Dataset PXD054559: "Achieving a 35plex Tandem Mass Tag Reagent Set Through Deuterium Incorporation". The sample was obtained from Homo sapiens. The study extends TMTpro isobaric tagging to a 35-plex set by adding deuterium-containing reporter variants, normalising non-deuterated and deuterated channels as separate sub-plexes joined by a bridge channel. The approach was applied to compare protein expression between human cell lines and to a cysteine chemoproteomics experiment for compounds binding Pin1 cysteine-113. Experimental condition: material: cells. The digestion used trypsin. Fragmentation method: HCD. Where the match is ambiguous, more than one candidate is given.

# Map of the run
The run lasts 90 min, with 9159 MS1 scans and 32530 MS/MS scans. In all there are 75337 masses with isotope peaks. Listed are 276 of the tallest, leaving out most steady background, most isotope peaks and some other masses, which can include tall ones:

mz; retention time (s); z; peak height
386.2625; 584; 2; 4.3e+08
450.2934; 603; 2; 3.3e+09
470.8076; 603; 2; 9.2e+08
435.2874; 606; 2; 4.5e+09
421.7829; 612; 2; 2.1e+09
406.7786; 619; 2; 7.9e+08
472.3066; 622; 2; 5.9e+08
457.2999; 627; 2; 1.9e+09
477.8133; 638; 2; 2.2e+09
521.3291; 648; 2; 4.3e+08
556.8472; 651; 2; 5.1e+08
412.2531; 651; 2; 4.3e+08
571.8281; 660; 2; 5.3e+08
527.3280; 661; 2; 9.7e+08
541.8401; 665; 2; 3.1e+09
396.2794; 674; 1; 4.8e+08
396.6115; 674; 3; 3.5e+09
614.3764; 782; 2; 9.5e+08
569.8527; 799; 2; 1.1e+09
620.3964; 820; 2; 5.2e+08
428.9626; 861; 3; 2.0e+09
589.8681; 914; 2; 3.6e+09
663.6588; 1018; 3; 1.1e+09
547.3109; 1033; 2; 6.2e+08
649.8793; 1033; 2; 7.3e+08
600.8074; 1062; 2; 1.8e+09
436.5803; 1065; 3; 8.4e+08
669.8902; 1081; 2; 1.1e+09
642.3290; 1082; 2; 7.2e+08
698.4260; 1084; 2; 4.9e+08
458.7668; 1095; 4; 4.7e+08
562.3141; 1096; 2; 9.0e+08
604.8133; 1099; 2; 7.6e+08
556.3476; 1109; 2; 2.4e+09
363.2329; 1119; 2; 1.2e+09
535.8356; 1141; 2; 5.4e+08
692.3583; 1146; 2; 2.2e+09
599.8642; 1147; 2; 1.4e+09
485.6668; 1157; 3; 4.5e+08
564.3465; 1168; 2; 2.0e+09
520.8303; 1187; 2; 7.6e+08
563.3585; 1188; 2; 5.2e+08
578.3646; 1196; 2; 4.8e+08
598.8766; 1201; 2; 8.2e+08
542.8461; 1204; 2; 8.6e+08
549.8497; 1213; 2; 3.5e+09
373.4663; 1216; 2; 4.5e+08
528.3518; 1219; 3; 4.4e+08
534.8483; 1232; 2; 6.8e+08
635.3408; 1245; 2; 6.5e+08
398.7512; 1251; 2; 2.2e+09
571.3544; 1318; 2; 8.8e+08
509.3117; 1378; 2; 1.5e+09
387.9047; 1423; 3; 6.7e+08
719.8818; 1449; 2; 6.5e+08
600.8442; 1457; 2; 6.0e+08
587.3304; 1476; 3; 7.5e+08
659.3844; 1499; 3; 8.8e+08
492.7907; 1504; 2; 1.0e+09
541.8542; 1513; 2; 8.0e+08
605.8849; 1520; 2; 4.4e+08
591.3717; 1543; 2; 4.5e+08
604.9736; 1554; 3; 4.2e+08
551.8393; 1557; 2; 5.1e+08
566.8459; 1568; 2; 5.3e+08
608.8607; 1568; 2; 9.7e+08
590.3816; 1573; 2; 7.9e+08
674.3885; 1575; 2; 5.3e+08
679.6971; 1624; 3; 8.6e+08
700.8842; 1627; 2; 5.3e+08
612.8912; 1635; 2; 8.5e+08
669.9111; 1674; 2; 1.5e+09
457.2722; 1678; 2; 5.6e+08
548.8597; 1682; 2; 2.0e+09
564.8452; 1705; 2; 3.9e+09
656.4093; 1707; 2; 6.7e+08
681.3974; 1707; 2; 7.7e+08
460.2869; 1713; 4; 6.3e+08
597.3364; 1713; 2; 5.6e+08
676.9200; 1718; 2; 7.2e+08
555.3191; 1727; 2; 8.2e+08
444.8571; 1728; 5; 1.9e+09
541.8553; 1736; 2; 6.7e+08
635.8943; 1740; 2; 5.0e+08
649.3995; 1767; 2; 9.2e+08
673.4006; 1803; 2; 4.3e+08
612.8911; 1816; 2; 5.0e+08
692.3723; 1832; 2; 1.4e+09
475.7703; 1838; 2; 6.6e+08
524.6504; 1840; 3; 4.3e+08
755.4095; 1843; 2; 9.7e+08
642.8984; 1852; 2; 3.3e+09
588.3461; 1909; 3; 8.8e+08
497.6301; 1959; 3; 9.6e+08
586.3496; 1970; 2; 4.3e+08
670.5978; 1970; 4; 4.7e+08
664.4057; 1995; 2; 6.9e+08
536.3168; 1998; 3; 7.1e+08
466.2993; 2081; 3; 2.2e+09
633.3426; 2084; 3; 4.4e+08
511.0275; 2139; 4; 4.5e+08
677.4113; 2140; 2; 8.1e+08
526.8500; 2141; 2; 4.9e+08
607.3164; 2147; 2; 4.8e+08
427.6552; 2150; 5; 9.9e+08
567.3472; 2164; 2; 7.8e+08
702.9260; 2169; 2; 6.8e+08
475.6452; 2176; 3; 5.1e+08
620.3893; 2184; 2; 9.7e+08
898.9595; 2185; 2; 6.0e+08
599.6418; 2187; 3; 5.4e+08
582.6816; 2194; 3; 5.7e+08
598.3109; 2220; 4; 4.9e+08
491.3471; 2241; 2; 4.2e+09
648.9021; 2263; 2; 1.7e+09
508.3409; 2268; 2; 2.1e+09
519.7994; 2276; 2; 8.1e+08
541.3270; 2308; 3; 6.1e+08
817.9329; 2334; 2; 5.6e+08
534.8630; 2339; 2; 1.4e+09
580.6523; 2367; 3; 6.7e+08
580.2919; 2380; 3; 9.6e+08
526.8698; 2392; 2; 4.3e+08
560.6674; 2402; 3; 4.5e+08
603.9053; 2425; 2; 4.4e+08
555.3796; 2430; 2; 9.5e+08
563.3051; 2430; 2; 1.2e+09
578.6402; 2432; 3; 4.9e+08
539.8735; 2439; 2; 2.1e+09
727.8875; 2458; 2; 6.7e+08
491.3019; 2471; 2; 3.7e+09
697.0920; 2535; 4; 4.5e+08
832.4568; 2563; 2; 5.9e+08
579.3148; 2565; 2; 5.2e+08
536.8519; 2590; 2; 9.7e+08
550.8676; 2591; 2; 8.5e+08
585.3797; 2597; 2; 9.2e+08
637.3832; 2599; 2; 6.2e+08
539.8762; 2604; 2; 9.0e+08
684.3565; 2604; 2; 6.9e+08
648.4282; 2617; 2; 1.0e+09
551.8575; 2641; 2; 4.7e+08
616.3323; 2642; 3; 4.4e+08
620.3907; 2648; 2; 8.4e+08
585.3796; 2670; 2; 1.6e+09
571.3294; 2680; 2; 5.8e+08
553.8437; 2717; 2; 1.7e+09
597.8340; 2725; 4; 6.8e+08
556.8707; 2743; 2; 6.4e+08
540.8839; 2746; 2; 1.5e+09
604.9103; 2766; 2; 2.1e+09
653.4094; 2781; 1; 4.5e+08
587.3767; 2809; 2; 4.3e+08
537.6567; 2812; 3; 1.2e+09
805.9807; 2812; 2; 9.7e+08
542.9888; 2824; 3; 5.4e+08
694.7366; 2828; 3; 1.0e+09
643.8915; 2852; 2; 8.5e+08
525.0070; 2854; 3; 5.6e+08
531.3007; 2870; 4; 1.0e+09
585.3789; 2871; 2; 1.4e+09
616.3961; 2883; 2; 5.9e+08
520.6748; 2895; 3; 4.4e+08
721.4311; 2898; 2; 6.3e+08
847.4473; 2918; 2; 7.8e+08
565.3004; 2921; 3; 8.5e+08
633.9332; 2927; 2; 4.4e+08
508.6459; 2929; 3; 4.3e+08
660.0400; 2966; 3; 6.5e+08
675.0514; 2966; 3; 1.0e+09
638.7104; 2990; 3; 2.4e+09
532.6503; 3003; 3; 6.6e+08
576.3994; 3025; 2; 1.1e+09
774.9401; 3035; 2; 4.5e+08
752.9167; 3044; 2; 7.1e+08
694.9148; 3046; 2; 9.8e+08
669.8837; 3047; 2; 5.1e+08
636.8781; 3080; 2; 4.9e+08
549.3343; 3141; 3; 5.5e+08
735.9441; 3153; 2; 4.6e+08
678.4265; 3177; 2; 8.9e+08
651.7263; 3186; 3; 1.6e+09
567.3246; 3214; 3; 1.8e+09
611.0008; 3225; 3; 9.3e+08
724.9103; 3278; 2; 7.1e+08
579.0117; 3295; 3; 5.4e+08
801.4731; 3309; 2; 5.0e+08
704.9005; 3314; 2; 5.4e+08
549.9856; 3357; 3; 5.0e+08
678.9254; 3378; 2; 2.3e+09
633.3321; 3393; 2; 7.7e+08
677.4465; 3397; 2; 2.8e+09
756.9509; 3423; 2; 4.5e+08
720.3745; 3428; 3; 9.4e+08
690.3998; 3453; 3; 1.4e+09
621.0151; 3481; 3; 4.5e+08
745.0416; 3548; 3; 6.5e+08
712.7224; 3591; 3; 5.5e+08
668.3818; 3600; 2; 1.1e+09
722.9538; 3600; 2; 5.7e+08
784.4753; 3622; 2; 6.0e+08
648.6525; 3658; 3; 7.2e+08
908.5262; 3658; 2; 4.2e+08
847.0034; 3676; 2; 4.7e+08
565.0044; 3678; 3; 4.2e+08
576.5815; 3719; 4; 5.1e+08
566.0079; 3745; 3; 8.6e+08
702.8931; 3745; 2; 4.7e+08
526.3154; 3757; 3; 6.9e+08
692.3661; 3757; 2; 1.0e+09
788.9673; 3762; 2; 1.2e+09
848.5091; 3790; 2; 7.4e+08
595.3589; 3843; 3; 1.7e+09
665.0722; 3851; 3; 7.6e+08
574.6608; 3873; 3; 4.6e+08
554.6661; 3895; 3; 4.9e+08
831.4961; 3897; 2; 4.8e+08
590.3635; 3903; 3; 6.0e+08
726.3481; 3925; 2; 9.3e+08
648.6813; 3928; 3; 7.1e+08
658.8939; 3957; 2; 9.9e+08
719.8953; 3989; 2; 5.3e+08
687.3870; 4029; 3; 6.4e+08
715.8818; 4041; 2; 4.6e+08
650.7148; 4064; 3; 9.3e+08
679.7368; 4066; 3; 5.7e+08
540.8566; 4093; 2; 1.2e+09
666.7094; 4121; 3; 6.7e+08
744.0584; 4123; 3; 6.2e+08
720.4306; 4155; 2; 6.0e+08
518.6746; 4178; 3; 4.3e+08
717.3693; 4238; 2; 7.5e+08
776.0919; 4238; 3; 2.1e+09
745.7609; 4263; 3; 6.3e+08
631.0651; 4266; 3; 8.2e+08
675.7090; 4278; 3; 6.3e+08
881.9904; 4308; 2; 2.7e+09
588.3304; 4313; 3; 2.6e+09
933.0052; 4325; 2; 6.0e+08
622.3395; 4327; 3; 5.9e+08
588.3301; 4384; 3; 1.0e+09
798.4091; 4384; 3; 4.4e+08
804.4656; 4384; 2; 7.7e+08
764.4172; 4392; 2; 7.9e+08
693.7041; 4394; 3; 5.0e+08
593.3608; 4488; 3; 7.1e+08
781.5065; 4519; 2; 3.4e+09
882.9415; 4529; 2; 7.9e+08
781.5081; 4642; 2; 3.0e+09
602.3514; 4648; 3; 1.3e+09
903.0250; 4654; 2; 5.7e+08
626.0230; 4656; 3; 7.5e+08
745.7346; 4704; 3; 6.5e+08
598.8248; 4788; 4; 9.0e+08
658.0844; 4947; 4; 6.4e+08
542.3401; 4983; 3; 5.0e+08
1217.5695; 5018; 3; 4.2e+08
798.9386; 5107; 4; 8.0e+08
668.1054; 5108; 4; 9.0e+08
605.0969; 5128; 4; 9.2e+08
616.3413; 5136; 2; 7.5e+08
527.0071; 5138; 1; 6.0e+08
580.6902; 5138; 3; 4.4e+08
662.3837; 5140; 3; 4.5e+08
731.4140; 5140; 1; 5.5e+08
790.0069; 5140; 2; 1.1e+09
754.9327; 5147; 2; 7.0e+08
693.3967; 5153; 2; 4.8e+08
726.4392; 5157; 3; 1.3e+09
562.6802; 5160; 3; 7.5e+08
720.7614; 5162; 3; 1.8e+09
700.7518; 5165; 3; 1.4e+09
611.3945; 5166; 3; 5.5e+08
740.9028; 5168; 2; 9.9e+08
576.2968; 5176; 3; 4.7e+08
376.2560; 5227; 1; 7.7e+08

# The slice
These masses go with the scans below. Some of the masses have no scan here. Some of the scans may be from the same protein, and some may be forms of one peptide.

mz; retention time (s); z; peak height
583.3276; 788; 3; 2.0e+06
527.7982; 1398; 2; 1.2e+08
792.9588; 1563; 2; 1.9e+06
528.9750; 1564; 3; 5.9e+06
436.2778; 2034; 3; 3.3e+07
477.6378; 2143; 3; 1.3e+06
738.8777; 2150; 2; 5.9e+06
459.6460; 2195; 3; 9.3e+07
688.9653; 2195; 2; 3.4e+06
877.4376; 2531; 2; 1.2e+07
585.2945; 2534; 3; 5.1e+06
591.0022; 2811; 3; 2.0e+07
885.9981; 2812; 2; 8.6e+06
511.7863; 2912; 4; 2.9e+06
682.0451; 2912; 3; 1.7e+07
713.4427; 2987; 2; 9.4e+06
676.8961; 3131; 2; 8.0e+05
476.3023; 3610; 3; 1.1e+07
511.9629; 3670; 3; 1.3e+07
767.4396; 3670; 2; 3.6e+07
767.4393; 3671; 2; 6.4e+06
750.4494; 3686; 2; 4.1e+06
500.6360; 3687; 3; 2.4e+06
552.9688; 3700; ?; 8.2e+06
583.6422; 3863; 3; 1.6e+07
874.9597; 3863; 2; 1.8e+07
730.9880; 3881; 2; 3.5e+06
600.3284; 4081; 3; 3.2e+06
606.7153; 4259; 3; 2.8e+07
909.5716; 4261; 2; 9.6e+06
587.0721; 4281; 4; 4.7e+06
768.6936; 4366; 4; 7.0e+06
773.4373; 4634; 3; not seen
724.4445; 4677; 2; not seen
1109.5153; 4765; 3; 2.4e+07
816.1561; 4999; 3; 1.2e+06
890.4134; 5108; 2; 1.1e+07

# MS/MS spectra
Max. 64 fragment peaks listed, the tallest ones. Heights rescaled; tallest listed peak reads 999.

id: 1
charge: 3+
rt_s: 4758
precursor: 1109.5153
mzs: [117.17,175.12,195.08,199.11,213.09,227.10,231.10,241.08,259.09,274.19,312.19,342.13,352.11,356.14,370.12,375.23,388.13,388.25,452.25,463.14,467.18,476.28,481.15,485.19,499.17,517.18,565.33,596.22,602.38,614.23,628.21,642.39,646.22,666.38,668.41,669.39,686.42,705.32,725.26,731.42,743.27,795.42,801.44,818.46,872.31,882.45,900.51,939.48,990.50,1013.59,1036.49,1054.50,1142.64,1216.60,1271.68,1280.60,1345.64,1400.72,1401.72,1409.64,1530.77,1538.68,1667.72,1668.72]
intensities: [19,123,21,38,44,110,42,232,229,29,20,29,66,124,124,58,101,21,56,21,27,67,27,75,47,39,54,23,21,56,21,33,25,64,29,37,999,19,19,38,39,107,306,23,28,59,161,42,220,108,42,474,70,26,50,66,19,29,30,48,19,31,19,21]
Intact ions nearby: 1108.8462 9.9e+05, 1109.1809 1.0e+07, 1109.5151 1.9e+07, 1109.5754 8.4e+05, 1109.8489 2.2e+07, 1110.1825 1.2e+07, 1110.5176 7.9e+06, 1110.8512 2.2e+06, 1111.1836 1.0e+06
Annotation:
175.12	y1+ +R
274.19	y2+ +V
375.23	y3+ +T
476.28	y4+ +T
686.42	y6+ +PL
801.44	y7+ +D
900.51	y8+ +V
1013.59	y9+ +L
1142.64	y10+ +E
1271.68	y11+ +E
1400.72	y12+ +E
452.25	b1+ +(tmtpro)-M(ox)
565.33	b2+ +L
666.38	b3+ +T
795.42	b4+ +E
882.45	b5+ +S
939.48	b6+ +G
1054.50	b7+ +D
1280.60	b9+ +PE
1409.64	b10+ +E
1538.68	b11+ +E
1667.72	b12+ +E
668.41	y6-H2O+
669.39	y6-NH3+
602.38	b3-CH4SO+
731.42	b4-CH4SO+
818.46	b5-CH4SO+
990.50	b7-CH4SO+
1036.49	b7-H2O+
1216.60	b9-CH4SO+
1345.64	b10-CH4SO+
199.11	internal-PE-CO
213.09	internal-DP
227.10	internal-PE
231.10	internal-TE
241.08	internal-EE-H2O
259.09	internal-EE
312.19	internal-PLT
342.13	internal-DPE
356.14	internal-PEE
370.12	internal-EEE-H2O
388.13	internal-EEE
485.19	internal-PEEE
517.18	internal-EEEE
614.23	internal-PEEEE
743.27	internal-PEEEEE
1401.72	y12+ iso1
1668.72	b12+ iso1
Candidate peptides:
* (tmtpro)-M(ox)LTESGDPEEEEEEEEELVDPLTTVR isolated at M+1	99%

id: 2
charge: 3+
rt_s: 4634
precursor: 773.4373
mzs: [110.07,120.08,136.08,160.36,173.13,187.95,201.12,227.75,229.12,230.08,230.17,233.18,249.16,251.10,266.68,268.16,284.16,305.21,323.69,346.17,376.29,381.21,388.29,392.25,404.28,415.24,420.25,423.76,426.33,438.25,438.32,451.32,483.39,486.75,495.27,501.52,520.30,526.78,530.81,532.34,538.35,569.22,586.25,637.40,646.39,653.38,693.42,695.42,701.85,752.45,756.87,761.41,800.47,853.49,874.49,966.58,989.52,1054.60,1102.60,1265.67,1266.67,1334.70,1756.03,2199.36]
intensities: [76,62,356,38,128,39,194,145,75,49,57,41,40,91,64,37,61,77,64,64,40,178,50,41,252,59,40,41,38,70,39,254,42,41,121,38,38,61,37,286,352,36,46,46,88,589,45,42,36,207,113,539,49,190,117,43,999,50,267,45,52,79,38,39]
Annotation:
451.32	y1+ +K(tmtpro)
538.35	y2+ +S
653.38	y3+ +D
752.45	y4+ +V
853.49	y5+ +T
966.58	y6+ +L
404.28	b1+ +(tmtpro)-V
532.34	b2+ +Q
646.39	b3+ +N
761.41	b4+ +D
874.49	b5+ +I
989.52	b6+ +D
1102.60	b7+ +I
1265.67	b8+ +Y
1334.70	b9-H2O+
376.29	a1+
173.13	internal-SL-CO
201.12	internal-SL
229.12	internal-DI
230.08	internal-ND
251.10	internal-YS
136.08	immonium Y
305.21	whole tag
1266.67	b8+ iso1
Candidate peptides:
* (tmtpro)-VQNDIDIYSLTVDSK(tmtpro)	90%

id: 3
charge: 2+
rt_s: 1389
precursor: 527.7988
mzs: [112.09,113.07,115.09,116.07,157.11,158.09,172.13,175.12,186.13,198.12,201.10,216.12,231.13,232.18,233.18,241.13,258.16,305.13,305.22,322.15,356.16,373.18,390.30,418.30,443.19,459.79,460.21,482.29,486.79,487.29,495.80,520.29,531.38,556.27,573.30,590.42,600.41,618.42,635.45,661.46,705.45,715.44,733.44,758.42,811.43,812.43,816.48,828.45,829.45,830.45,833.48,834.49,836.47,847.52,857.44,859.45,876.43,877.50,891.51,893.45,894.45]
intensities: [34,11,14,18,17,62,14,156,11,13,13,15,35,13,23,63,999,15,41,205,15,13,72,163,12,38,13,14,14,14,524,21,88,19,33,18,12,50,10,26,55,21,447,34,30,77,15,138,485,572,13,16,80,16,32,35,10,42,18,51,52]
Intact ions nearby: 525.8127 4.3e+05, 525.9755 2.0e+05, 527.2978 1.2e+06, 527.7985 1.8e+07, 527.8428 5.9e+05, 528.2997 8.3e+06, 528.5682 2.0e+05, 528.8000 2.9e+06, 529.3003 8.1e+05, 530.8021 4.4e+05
Annotation: -
Candidate peptides: no peptide assigned

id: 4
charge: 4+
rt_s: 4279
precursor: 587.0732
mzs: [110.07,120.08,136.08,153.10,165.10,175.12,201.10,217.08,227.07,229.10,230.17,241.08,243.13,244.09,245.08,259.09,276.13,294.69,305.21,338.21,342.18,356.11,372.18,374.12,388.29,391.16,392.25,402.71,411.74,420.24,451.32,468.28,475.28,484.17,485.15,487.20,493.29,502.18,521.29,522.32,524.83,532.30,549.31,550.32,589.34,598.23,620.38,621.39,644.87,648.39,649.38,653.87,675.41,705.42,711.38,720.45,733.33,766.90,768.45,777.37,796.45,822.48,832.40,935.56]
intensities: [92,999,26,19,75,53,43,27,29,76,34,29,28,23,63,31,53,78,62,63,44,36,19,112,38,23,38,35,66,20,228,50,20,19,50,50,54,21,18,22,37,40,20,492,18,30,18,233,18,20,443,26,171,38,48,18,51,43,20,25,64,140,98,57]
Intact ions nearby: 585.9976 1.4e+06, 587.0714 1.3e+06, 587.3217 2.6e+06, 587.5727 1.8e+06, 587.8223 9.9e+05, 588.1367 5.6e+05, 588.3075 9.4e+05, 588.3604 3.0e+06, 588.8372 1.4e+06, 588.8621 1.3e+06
Annotation:
451.32	y1+ +K(tmtpro)
294.69	y2++ +H
675.41	y3+ +S
338.21	y3++
822.48	y4+ +F
411.74	y4++
935.56	y5+ +L
468.28	y5++
524.83	y6++ +L
589.34	y7++ +E
653.87	y8++ +E
711.38	y9++ +D
392.25	b1+ +(tmtpro)-S
493.29	b2+ +T
550.32	b3+ +G
649.38	b4+ +V
796.45	b5+ +F
644.87	y8-H2O++
766.90	y10-NH3++
475.28	b2-H2O+
532.30	b3-H2O+
522.32	a3+
621.39	a4+
768.45	a5+
217.08	internal-DE-CO
227.07	internal-DE-H2O
241.08	internal-EE-H2O
243.13	internal-EL
244.09	internal-QD
245.08	internal-DE
259.09	internal-EE
276.13	internal-FQ
356.11	internal-DEE-H2O
372.18	internal-EEL
374.12	internal-DEE
391.16	internal-FQD
487.20	internal-DEEL
502.18	internal-QDEE
110.07	immonium H
120.08	immonium F
305.21	whole tag
Candidate peptides:
* (tmtpro)-STGVFQDEELLFSHK(tmtpro)	99%

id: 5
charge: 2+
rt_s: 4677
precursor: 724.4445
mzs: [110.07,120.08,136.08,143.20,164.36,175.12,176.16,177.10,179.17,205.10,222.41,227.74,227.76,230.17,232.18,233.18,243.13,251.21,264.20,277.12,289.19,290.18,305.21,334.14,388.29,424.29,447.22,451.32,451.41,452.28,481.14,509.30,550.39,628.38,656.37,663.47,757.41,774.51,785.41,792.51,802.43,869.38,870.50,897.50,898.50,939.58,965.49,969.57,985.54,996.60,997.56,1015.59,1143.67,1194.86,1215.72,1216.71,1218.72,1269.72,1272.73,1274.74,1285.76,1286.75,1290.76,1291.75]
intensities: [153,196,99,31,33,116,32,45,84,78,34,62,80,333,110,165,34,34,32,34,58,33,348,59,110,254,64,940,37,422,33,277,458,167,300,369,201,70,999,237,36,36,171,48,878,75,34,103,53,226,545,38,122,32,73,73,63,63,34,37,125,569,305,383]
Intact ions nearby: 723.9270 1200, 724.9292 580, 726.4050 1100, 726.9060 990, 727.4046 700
Annotation:
451.32	y1+ +K(tmtpro)
550.39	y2+ +V
663.47	y3+ +L
792.51	y4+ +E
939.58	y5+ +F
996.60	y6+ +G
452.28	b1+ +(tmtpro)-F
509.30	b2+ +G
656.37	b3+ +F
785.41	b4+ +E
898.50	b5+ +L
997.56	b6+ +V
774.51	y4-H2O+
424.29	a1+
628.38	a3+
870.50	a5+
969.57	a6+
177.10	internal-GF-CO
205.10	internal-GF
243.13	internal-EL
277.12	internal-FE
334.14	internal-GFE
447.22	internal-GFEL
120.08	immonium F
305.21	whole tag
Candidate peptides:
* (tmtpro)-FGFELVK(tmtpro)	99%

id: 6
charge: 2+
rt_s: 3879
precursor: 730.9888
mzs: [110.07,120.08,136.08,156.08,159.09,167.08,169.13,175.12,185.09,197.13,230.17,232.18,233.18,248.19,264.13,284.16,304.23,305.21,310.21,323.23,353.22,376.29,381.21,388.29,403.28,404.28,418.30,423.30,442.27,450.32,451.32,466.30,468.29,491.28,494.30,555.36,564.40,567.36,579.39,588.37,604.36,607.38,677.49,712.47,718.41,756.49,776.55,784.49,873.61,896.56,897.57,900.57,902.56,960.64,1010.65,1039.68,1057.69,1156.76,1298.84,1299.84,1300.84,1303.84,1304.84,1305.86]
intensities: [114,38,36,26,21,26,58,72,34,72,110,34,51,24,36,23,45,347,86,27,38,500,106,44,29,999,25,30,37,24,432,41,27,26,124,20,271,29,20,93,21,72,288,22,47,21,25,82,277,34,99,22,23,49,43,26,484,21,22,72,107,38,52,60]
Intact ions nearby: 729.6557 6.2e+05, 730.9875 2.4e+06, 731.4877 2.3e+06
Annotation:
451.32	y1+ +K(tmtpro)
564.40	y2+ +I
677.49	y3+ +L
776.55	y4+ +V
873.61	y5+ +P
960.64	y6+ +S
1057.69	y7+ +P
404.28	b1+ +(tmtpro)-V
588.37	b3+ +PS
784.49	b5+ +PV
897.57	b6+ +L
1010.65	b7+ +I
1039.68	y7-H2O+
376.29	a1+
756.49	a5+
167.08	internal-PS-H2O
169.13	internal-PV-CO
185.09	internal-PS
197.13	internal-PV
284.16	internal-SPV
310.21	internal-PVL
381.21	internal-PSPV
423.30	internal-PVLI
494.30	internal-PSPVL
607.38	internal-PSPVLI
305.21	whole tag
Candidate peptides:
* (tmtpro)-VPSPVLIK(tmtpro)	99%

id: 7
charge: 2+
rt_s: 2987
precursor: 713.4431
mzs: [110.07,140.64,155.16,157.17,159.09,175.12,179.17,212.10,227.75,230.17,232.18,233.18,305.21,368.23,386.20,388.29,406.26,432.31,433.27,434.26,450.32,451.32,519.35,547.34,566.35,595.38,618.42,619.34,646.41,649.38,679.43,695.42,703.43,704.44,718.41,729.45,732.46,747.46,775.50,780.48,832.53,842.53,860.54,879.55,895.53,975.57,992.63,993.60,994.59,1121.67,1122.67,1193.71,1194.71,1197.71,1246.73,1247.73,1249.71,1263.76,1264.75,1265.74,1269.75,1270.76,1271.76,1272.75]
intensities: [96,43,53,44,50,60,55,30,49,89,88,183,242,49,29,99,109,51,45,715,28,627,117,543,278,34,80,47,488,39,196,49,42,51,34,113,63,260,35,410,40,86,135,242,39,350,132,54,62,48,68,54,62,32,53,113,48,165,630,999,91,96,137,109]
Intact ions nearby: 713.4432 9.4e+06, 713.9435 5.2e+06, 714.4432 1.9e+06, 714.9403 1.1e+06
Annotation:
451.32	y1+ +K(tmtpro)
566.35	y2+ +D
679.43	y3+ +L
780.48	y4+ +T
879.55	y5+ +V
992.63	y6+ +I
434.26	b1+ +(tmtpro)-E
547.34	b2+ +I
646.41	b3+ +V
747.46	b4+ +T
860.54	b5+ +L
975.57	b6+ +D
729.45	b4-H2O+
842.53	b5-H2O+
406.26	a1+
519.35	a2+
618.42	a3+
704.44	prec-H2O++
305.21	whole tag
Candidate peptides:
* (tmtpro)-EIVTLDK(tmtpro)	99%

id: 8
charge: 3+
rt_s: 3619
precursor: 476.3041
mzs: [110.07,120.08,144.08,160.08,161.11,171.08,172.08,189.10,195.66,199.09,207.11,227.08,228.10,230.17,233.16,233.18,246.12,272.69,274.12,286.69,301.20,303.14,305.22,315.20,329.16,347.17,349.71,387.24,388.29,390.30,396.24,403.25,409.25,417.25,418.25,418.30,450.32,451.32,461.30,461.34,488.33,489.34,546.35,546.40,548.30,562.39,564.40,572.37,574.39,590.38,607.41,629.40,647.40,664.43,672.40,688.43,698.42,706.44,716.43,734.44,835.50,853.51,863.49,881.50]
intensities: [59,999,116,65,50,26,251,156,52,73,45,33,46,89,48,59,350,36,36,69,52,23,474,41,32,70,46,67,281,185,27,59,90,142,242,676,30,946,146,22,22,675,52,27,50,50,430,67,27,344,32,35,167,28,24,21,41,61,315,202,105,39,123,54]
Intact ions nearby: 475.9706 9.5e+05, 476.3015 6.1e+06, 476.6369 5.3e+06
Annotation: -
Candidate peptides: no peptide assigned

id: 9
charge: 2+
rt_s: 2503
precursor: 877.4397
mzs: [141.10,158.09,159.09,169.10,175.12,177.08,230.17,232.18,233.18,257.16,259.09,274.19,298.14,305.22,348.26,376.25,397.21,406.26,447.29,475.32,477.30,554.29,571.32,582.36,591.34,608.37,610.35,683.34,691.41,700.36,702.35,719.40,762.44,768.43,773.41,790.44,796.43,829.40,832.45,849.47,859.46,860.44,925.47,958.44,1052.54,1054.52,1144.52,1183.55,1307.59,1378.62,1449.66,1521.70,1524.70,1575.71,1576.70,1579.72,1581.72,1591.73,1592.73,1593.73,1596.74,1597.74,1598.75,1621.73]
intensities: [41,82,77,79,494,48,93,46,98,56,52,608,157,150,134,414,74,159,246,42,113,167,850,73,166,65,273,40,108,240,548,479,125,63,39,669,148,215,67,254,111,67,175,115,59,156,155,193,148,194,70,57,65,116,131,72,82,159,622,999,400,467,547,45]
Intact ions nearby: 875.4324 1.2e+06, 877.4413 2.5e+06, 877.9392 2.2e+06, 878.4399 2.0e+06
Annotation:
175.12	y1+ +R
274.19	y2+ +V
571.32	y5+ +PAE
700.36	y6+ +E
829.40	y7+ +E
958.44	y8+ +E
1144.52	y9+ +W
1307.59	y10+ +Y
1378.62	y11+ +A
376.25	b1+ +(tmtpro)-A
447.29	b2+ +A
610.35	b3+ +Y
796.43	b4+ +W
925.47	b5+ +E
1054.52	b6+ +E
1183.55	b7+ +E
158.09	y1-NH3+
257.16	y2-NH3+
554.29	y5-NH3+
348.26	a1+
582.36	a3+
768.43	a4+
141.10	internal-PA-CO
169.10	internal-PA
259.09	internal-EE
298.14	internal-EPA
397.21	internal-PAEV
159.09	immonium W
305.22	whole tag
Candidate peptides:
* (tmtpro)-AAYWEEEPAEVR	99%

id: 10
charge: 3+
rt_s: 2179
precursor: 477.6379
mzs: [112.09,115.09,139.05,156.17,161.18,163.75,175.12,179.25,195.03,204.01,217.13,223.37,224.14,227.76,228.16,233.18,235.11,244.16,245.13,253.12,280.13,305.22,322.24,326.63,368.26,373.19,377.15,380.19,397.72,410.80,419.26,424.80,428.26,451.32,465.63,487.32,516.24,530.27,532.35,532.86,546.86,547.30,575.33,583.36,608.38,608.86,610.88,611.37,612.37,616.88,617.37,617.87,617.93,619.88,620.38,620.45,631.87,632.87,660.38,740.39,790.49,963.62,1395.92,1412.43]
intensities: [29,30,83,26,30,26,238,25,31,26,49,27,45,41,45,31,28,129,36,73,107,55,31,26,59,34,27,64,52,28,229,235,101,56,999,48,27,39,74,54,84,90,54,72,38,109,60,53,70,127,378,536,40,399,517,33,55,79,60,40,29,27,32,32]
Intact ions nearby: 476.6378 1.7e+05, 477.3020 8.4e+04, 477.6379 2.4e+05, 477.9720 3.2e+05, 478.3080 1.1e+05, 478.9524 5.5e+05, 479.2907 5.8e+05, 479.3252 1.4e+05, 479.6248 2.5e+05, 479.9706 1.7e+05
Annotation: -
Candidate peptides: none found

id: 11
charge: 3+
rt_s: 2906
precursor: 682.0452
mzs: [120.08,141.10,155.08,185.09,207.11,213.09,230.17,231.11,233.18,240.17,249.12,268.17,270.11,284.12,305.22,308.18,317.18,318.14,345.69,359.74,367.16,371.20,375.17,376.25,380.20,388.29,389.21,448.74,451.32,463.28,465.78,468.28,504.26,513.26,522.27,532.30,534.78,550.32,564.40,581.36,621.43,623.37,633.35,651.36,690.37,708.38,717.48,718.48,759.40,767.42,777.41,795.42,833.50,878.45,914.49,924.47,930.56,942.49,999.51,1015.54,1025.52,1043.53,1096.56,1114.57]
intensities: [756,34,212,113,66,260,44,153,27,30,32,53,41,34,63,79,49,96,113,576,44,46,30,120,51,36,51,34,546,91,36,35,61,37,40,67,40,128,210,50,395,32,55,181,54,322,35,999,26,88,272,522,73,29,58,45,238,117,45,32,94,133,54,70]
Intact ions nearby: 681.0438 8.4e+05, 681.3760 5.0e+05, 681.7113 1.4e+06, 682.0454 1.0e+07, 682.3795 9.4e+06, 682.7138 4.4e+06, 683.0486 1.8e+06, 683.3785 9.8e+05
Annotation:
451.32	y1+ +K(tmtpro)
564.40	y2+ +L
621.43	y3+ +G
718.48	y4+ +P
359.74	y4++
833.50	y5+ +D
930.56	y6+ +P
465.78	y6++
376.25	b1+ +(tmtpro)-A
463.28	b2+ +S
550.32	b3+ +S
651.36	b4+ +T
708.38	b5+ +G
795.42	b6+ +S
942.49	b7+ +F
1043.53	b8+ +T
1114.57	b9+ +A
532.30	b3-H2O+
633.35	b4-H2O+
690.37	b5-H2O+
777.41	b6-H2O+
924.47	b7-H2O+
1025.52	b8-H2O+
1096.56	b9-H2O+
623.37	a4+
767.42	a6+
914.49	a7+
1015.54	a8+
155.08	internal-PG
185.09	internal-PD-CO
213.09	internal-PD
231.11	internal-FT-H2O
249.12	internal-FT
268.17	internal-PGL
270.11	internal-DPG
284.12	internal-APD
367.16	internal-PDPG
120.08	immonium F
305.22	whole tag
Candidate peptides:
* (tmtpro)-ASSTGSFTAPDPGLK(tmtpro)	99%

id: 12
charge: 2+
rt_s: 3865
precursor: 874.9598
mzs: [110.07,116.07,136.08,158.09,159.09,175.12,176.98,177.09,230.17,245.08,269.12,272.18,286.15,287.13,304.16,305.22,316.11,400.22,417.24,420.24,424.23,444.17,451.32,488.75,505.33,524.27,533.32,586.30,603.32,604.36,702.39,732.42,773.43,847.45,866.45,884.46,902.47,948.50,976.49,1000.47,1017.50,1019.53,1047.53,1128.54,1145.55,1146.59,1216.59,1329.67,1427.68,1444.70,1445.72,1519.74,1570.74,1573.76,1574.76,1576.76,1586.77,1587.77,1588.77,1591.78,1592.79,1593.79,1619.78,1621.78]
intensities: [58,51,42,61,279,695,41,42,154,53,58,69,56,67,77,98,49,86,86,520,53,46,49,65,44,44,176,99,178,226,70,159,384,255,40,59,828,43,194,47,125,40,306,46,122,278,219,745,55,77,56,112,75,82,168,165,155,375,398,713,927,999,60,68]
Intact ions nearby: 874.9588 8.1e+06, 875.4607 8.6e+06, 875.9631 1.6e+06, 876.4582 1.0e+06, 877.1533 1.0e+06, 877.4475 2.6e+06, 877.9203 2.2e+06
Annotation:
175.12	y1+ +R
304.16	y2+ +E
417.24	y3+ +L
603.32	y4+ +W
702.39	y5+ +V
773.43	y6+ +A
902.47	y7+ +E
1017.50	y8+ +D
1145.55	y9+ +Q
1216.59	y10+ +A
1329.67	y11+ +L
420.24	b1+ +(tmtpro)-D
533.32	b2+ +L
604.36	b3+ +A
732.42	b4+ +Q
847.45	b5+ +D
976.49	b6+ +E
1047.53	b7+ +A
1146.59	b8+ +V
158.09	y1-NH3+
286.15	y2-H2O+
287.13	y2-NH3+
400.22	y3-NH3+
586.30	y4-NH3+
884.46	y7-H2O+
1000.47	y8-NH3+
505.33	a2+
948.50	a6+
1019.53	a7+
866.45	prec-NH3++
245.08	internal-DE
316.11	internal-DEA
444.17	internal-AQDE
159.09	immonium W
305.22	whole tag
Candidate peptides:
* (tmtpro)-DLAQDEAVWLER	99%

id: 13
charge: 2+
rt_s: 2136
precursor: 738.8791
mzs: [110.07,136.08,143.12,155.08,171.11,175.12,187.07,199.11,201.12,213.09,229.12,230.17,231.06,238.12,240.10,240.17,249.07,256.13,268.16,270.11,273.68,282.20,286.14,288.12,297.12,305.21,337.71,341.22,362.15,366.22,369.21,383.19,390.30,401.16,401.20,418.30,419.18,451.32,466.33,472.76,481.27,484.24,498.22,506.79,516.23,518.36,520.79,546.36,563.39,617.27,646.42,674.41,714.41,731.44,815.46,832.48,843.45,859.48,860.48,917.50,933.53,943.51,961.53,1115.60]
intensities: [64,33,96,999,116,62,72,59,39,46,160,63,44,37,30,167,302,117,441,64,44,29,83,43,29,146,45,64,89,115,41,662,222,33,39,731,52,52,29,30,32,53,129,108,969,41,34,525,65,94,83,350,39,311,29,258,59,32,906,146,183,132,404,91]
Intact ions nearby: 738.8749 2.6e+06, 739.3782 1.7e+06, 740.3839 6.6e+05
Annotation:
249.07	y2+ +DD
362.15	y3+ +L
419.18	y4+ +G
516.23	y5+ +P
617.27	y6+ +T
418.30	b1+ +(tmtpro)-I
546.36	b2+ +Q
674.41	b3+ +Q
731.44	b4+ +G
860.48	b5+ +E
961.53	b6+ +T
1115.60	b8+ +PG
231.06	y2-H2O+
401.16	y4-H2O+
498.22	y5-H2O+
714.41	b4-NH3+
843.45	b5-NH3+
943.51	b6-H2O+
390.30	a1+
518.36	a2+
646.42	a3+
832.48	a5+
933.53	a6+
143.12	internal-GL-CO
155.08	internal-PG
171.11	internal-GL
187.07	internal-GE
199.11	internal-TP
201.12	internal-LD-CO
229.12	internal-LD
238.12	internal-TPG-H2O
256.13	internal-TPG
268.16	internal-PGL
270.11	internal-GET-H2O
286.14	internal-GLD
288.12	internal-GET
369.21	internal-TPGL
383.19	internal-PGLD
305.21	whole tag
Candidate peptides:
* (tmtpro)-IQQGETPGLDD	99%

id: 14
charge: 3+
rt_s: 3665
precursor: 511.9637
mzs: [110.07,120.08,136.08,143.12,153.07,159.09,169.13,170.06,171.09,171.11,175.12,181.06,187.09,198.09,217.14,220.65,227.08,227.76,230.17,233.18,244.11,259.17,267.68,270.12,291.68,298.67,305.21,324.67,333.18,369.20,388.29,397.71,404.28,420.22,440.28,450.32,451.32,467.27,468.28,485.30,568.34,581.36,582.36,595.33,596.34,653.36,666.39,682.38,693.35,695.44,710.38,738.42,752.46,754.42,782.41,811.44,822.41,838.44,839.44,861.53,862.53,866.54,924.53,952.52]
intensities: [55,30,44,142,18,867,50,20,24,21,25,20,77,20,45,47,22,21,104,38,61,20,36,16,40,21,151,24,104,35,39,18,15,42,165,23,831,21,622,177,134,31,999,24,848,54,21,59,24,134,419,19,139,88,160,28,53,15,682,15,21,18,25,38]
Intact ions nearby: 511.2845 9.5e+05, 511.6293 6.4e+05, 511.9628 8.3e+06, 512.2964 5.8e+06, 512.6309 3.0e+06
Annotation:
451.32	y1+ +K(tmtpro)
582.36	y2+ +M
291.68	y2++
695.44	y3+ +I
752.46	y4+ +G
468.28	b1+ +(tmtpro)-Y
596.34	b2+ +Q
782.41	b3+ +W
839.44	b4+ +G
952.52	b5+ +I
822.41	b4-NH3+
440.28	a1+
568.34	a2+
754.42	a3+
811.44	a4+
924.53	a5+
143.12	internal-GI-CO
171.11	internal-GI
244.11	internal-WG
136.08	immonium Y
159.09	immonium W
305.21	whole tag
Candidate peptides:
* (tmtpro)-YQWGIMK(tmtpro)	99%

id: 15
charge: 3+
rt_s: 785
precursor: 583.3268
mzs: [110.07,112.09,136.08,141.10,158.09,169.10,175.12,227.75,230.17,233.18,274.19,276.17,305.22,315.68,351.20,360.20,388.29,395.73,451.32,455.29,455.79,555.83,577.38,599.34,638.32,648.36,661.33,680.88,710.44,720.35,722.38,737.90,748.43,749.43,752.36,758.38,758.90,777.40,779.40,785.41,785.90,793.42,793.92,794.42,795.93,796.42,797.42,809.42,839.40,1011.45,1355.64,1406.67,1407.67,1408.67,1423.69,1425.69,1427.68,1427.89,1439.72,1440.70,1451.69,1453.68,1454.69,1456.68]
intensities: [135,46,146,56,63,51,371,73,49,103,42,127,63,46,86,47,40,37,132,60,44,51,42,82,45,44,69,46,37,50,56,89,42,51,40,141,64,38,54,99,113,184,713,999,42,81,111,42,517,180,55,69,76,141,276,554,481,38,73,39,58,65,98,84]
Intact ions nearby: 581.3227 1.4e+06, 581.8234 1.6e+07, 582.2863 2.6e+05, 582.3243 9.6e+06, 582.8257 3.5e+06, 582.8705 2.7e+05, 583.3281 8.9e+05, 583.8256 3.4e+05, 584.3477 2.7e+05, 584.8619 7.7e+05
Annotation:
175.12	y1+ +R
274.19	y2+ +V
638.32	y5+ +SYN
752.36	y6+ +N
839.40	y7+ +S
1011.45	y9+ +GD
455.29	b3++ +(tmtpro)-K(tmtpro)GD
555.83	b5++ +SN
599.34	b6++ +S
680.88	b7++ +Y
737.90	b8++ +N
158.09	y1-NH3+
112.09	immonium R-NH3
136.08	immonium Y
305.22	whole tag
Candidate peptides:
* (tmtpro)-K(tmtpro)GDSNSYNVR	99%

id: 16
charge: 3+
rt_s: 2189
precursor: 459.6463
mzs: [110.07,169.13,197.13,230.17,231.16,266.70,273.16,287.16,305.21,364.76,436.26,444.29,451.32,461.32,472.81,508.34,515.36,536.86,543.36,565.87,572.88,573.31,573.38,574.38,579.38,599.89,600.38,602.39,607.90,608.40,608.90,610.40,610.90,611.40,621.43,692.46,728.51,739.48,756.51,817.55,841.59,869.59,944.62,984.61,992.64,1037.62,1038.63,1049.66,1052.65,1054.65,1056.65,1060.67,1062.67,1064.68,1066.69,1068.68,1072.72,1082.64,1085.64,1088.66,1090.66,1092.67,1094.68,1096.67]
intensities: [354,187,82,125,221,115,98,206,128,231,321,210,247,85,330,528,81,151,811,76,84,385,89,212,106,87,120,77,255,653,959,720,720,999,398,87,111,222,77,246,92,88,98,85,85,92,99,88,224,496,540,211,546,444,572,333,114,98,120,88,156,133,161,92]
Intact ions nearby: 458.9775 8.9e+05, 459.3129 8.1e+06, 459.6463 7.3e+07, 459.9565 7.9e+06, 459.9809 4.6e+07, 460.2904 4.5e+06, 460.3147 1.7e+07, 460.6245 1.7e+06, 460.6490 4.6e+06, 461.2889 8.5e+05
Annotation:
451.32	y1+ +K(tmtpro)
508.34	y2+ +G
621.43	y3+ +L
817.55	y5+ +PV
461.32	b1+ +(tmtpro)-R
231.16	b1++
756.51	b4+ +VPV
869.59	b5+ +L
543.36	b2-NH3+
739.48	b4-NH3+
728.51	a4+
841.59	a5+
305.21	whole tag
Candidate peptides:
* (tmtpro)-RVPVLGK(tmtpro)	99%

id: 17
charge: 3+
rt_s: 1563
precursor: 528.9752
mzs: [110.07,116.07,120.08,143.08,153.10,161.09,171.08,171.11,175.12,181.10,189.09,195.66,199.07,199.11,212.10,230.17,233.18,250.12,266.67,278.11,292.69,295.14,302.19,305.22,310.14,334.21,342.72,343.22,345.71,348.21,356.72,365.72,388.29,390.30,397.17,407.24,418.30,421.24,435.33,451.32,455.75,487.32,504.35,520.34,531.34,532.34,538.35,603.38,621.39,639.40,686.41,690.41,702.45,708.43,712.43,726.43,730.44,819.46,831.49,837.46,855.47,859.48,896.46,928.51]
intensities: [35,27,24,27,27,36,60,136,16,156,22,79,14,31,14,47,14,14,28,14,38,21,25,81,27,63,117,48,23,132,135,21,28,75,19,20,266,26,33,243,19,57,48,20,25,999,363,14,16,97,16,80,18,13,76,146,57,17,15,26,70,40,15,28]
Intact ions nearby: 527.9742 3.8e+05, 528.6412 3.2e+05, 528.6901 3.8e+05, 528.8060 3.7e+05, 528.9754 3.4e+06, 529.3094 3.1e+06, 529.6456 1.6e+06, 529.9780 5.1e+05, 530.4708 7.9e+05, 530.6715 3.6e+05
Annotation:
451.32	y1+ +K(tmtpro)
538.35	y2+ +S
639.40	y3+ +T
726.43	y4+ +S
855.47	y5+ +E
418.30	b1+ +(tmtpro)-I
532.34	b2+ +N
730.44	b4+ +PT
859.48	b5+ +E
520.34	y2-H2O+
621.39	y3-H2O+
708.43	y4-H2O+
837.46	y5-H2O+
712.43	b4-H2O+
928.51	b6-H2O+
390.30	a1+
504.35	a2+
702.45	a4+
831.49	a5+
161.09	internal-ST-CO
171.08	internal-ST-H2O
171.11	internal-PT-CO
181.10	internal-PT-H2O
189.09	internal-ST
199.11	internal-PT
212.10	internal-NP
305.22	whole tag
Candidate peptides:
* (tmtpro)-INPTESTSK(tmtpro)	99%

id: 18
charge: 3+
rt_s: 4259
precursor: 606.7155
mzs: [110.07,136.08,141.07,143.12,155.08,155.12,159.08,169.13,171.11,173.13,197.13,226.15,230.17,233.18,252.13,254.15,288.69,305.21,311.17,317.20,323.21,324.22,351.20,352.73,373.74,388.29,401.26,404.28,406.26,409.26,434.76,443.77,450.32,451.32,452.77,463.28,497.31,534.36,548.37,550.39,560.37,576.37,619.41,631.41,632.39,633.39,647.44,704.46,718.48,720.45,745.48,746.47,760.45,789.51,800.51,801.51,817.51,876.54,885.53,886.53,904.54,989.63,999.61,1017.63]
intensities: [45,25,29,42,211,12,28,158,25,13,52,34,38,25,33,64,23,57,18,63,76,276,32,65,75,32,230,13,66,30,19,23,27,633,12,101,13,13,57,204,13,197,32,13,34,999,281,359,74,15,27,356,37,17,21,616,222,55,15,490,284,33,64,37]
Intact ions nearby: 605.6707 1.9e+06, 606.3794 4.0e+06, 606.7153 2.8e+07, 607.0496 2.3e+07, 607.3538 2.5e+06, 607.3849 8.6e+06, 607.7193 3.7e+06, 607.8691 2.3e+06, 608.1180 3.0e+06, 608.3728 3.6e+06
Annotation:
451.32	y1+ +K(tmtpro)
550.39	y2+ +V
647.44	y3+ +P
324.22	y3++
704.46	y4+ +G
352.73	y4++
801.51	y5+ +P
401.26	y5++
406.26	b1+ +(tmtpro)-T
463.28	b2+ +G
576.37	b3+ +L
633.39	b4+ +G
746.47	b5+ +L
817.51	b6+ +A
904.54	b7+ +S
1017.63	b8+ +L
886.53	b7-H2O+
999.61	b8-H2O+
548.37	a3+
718.48	a5+
789.51	a6+
876.54	a7+
989.63	a8+
141.07	internal-AS-H2O
143.12	internal-GL-CO
155.08	internal-PG
159.08	internal-AS
169.13	internal-PV-CO
171.11	internal-GL
197.13	internal-PV
252.13	internal-PGP
254.15	internal-GPV
351.20	internal-PGPV
305.21	whole tag
Candidate peptides:
* (tmtpro)-TGLGLASLPGPVK(tmtpro)	99%

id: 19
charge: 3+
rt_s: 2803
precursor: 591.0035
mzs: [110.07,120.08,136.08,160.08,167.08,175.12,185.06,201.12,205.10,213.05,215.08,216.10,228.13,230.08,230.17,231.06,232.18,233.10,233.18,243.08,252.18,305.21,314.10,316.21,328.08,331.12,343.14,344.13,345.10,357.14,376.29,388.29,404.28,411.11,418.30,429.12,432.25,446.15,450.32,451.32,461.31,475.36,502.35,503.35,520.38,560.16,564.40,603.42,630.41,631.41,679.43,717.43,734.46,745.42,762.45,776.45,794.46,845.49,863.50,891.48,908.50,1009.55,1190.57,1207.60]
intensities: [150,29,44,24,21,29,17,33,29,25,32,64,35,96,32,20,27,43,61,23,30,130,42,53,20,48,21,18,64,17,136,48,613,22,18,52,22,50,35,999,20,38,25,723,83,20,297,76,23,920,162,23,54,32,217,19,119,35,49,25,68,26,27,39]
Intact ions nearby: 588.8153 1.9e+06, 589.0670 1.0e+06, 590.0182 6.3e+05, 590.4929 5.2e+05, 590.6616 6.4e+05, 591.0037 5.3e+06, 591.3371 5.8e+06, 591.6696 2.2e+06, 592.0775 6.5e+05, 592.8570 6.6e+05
Annotation:
451.32	y1+ +K(tmtpro)
564.40	y2+ +I
679.43	y3+ +D
794.46	y4+ +D
908.50	y5+ +N
1009.55	y6+ +T
404.28	b1+ +(tmtpro)-V
503.35	b2+ +V
631.41	b3+ +Q
762.45	b4+ +M
863.50	b5+ +T
1207.60	b8+ +NDD
776.45	y4-H2O+
891.48	y5-NH3+
745.42	b4-NH3+
845.49	b5-H2O+
1190.57	b8-NH3+
376.29	a1+
475.36	a2+
603.42	a3+
734.46	a4+
205.10	internal-MT-CO
215.08	internal-MT-H2O
216.10	internal-TN
228.13	internal-VQ
230.08	internal-ND
231.06	internal-DD
233.10	internal-MT
331.12	internal-TND
345.10	internal-NDD
446.15	internal-TNDD
305.21	whole tag
Candidate peptides:
* (tmtpro)-VVQMTNDDIK(tmtpro)	99%

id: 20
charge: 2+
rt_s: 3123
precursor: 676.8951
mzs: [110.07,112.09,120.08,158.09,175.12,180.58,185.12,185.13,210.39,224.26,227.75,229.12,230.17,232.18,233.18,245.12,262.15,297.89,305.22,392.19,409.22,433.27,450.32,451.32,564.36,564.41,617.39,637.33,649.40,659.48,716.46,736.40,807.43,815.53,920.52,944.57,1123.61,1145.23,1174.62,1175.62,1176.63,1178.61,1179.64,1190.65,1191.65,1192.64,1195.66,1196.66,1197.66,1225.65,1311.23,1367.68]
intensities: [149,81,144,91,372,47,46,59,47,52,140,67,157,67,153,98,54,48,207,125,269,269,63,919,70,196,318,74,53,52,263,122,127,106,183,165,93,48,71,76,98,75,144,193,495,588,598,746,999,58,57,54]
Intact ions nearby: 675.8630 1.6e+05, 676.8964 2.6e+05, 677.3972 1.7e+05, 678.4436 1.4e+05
Annotation:
175.12	y1+ +R
262.15	y2+ +S
409.22	y3+ +F
637.33	y5+ +VE
736.40	y6+ +V
807.43	y7+ +A
920.52	y8+ +L
433.27	b1+ +(tmtpro)-Q
617.39	b3+ +LA
716.46	b4+ +V
815.53	b5+ +V
944.57	b6+ +E
158.09	y1-NH3+
245.12	y2-NH3+
392.19	y3-NH3+
112.09	immonium R-NH3
120.08	immonium F
305.22	whole tag
Candidate peptides:
* (tmtpro)-QLAVVEFSR	99%

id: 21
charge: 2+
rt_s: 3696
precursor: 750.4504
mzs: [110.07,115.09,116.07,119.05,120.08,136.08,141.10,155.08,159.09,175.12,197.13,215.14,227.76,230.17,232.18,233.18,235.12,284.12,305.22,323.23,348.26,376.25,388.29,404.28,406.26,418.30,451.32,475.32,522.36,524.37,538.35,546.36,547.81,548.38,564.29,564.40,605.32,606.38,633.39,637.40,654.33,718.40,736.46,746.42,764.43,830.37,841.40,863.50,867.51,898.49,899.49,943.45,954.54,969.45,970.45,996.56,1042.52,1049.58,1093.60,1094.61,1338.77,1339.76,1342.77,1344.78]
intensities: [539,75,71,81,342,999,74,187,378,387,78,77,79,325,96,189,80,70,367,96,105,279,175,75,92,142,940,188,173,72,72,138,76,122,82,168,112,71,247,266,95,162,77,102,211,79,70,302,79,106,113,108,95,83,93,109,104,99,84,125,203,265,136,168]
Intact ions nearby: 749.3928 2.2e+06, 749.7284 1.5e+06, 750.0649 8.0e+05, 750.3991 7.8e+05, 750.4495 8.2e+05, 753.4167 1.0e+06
Annotation:
451.32	y1+ +K(tmtpro)
637.40	y2+ +W
736.46	y3+ +V
867.51	y4+ +M
954.54	y5+ +S
376.25	b1+ +(tmtpro)-A
475.32	b2+ +V
546.36	b3+ +A
633.39	b4+ +S
764.43	b5+ +M
863.50	b6+ +V
1049.58	b7+ +W
746.42	b5-H2O+
348.26	a1+
159.09	immonium W
305.22	whole tag
Candidate peptides:
* (tmtpro)-AVASMVWK(tmtpro)	99%

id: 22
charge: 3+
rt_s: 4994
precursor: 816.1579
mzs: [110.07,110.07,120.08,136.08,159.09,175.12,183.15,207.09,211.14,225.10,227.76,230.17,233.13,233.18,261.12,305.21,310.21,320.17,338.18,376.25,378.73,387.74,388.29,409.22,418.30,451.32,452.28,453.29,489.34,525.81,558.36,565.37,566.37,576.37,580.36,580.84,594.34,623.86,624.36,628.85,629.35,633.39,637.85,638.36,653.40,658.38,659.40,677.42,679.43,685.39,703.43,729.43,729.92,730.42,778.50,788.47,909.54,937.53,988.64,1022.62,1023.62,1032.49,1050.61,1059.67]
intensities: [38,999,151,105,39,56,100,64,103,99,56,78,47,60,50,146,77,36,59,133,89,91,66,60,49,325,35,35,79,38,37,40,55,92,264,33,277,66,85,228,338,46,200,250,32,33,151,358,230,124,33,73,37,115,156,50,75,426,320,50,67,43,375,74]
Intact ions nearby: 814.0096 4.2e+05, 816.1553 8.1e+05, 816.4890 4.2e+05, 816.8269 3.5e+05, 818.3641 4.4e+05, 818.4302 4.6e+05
Annotation:
451.32	y1+ +K(tmtpro)
580.36	y2+ +E
679.43	y3+ +V
778.50	y4+ +V
988.64	y6+ +PI
1059.67	y7+ +A
376.25	b1+ +(tmtpro)-A
489.34	b2+ +L
576.37	b3+ +S
677.42	b4+ +T
937.53	b6+ +PY
1050.61	b7+ +I
594.34	b8++ +H
637.85	b9++ +S
729.92	b11++ +LA
558.36	b3-H2O+
659.40	b4-H2O+
628.85	b9-H2O++
685.39	b10-H2O++
909.54	a6+
1022.62	a7+
183.15	internal-PI-CO
207.09	internal-HS-H2O
211.14	internal-PI
225.10	internal-HS
233.13	internal-PY-CO
261.12	internal-PY
310.21	internal-PIV
320.17	internal-IHS-H2O
338.18	internal-IHS
409.22	internal-HSLA
110.07	immonium H
136.08	immonium Y
305.21	whole tag
629.35	b9-H2O++ iso1
638.36	b9++ iso1
Candidate peptides:
* (tmtpro)-ALSTPYIHSLAPIVVEK(tmtpro)	99%

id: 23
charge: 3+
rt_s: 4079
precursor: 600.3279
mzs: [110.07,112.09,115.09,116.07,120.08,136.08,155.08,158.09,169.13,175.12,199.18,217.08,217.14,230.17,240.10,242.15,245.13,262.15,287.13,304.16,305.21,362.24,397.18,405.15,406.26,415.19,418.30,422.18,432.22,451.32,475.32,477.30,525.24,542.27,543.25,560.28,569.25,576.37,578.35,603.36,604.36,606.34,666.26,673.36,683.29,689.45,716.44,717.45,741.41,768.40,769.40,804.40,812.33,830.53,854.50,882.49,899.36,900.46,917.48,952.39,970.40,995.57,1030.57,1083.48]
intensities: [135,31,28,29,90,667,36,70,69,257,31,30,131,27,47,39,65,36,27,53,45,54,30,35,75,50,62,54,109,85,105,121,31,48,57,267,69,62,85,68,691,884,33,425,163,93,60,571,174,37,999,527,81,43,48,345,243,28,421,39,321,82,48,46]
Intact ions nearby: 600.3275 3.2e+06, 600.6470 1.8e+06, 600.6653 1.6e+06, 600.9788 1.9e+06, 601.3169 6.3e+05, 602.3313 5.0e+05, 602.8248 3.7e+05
Annotation:
175.12	y1+ +R
304.16	y2+ +E
432.22	y3+ +Q
560.28	y4+ +Q
673.36	y5+ +L
804.40	y6+ +M
917.48	y7+ +L
1030.57	y8+ +I
406.26	b1+ +(tmtpro)-T
477.30	b2+ +A
606.34	b3+ +E
769.40	b4+ +Y
882.49	b5+ +I
995.57	b6+ +L
158.09	y1-NH3+
287.13	y2-NH3+
415.19	y3-NH3+
542.27	y4-H2O+
543.25	y4-NH3+
900.46	y7-NH3+
578.35	a3+
741.41	a4+
854.50	a5+
217.14	internal-LM-CO
242.15	internal-LQ
245.13	internal-LM
112.09	immonium R-NH3
136.08	immonium Y
305.21	whole tag
Candidate peptides:
* (tmtpro)-TAEYILMLQQER	99%

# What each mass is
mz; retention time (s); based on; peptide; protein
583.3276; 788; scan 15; (tmtpro)-K(tmtpro)GDSNSYNVR; EPHA2
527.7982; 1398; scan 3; unassigned; -
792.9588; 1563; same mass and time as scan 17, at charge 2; (tmtpro)-INPTESTSK(tmtpro); MOSPD2
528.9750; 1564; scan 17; (tmtpro)-INPTESTSK(tmtpro); MOSPD2
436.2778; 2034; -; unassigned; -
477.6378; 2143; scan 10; unassigned; -
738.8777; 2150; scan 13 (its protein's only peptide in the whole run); (tmtpro)-IQQGETPGLDD; ZNF143 (rests on one peptide)
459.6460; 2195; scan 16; (tmtpro)-RVPVLGK(tmtpro); LARS1
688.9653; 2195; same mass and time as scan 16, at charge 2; (tmtpro)-RVPVLGK(tmtpro); LARS1
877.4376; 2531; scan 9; (tmtpro)-AAYWEEEPAEVR; SEC23IP
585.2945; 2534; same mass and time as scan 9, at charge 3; (tmtpro)-AAYWEEEPAEVR; SEC23IP
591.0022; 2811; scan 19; (tmtpro)-VVQMTNDDIK(tmtpro); EPHA2
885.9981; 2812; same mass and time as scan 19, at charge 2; (tmtpro)-VVQMTNDDIK(tmtpro); EPHA2
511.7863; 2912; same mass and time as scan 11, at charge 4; (tmtpro)-ASSTGSFTAPDPGLK(tmtpro); SUGP1
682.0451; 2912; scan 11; (tmtpro)-ASSTGSFTAPDPGLK(tmtpro); SUGP1
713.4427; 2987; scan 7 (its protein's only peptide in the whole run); (tmtpro)-EIVTLDK(tmtpro); TTN (or a close relative) (rests on one peptide)
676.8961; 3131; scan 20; (tmtpro)-QLAVVEFSR; CTPS1
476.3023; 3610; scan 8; unassigned; -
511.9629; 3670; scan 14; (tmtpro)-YQWGIMK(tmtpro); LARS1
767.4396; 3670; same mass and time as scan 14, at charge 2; (tmtpro)-YQWGIMK(tmtpro); LARS1
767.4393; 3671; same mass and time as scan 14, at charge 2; (tmtpro)-YQWGIMK(tmtpro); LARS1
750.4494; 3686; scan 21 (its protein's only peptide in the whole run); (tmtpro)-AVASMVWK(tmtpro); MIPEP (rests on one peptide)
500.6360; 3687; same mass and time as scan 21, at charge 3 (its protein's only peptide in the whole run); (tmtpro)-AVASMVWK(tmtpro); MIPEP (rests on one peptide)
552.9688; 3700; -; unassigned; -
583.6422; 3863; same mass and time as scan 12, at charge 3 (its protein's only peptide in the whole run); (tmtpro)-DLAQDEAVWLER; MPG (rests on one peptide)
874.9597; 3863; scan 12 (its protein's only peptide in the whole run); (tmtpro)-DLAQDEAVWLER; MPG (rests on one peptide)
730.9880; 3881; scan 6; (tmtpro)-VPSPVLIK(tmtpro); RRP12
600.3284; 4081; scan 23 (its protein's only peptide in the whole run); (tmtpro)-TAEYILMLQQER; MLXIPL (rests on one peptide)
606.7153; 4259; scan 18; (tmtpro)-TGLGLASLPGPVK(tmtpro); SUGP1
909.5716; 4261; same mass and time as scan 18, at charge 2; (tmtpro)-TGLGLASLPGPVK(tmtpro); SUGP1
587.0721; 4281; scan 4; (tmtpro)-STGVFQDEELLFSHK(tmtpro); WASHC2A (or a close relative)
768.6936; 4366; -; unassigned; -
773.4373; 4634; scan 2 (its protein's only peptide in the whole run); (tmtpro)-VQNDIDIYSLTVDSK(tmtpro); ITIH4 of Bos taurus, a contaminant (rests on one peptide)
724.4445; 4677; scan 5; (tmtpro)-FGFELVK(tmtpro); RRP12
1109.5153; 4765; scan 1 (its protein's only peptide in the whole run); (tmtpro)-M(ox)LTESGDPEEEEEEEEELVDPLTTVR isolated at M+1; UQCRHL (or a close relative) (rests on one peptide)
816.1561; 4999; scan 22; (tmtpro)-ALSTPYIHSLAPIVVEK(tmtpro); HEATR5B
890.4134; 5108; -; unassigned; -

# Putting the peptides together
- Scans 5 and 6: 2 peptides of RRP12-like protein (RRP12, Q5JTH9). These scans cover residues 178-185 and 1015-1021 of its 1297 residues.
- Scans 11 and 18: 2 peptides of SURP and G-patch domain-containing protein 1 (SUGP1, Q8IWZ8). These scans cover residues 132-144 and 321-335 of its 645 residues.
- Scans 14 and 16: 2 peptides of Leucine--tRNA ligase, cytoplasmic (LARS1, Q9P2J5). These scans cover residues 156-162 and 1127-1133 of its 1176 residues.
- Scans 15 and 19: 2 peptides of Ephrin type-A receptor 2 (EPHA2, P29317). These scans cover residues 476-485 and 936-945 of its 976 residues.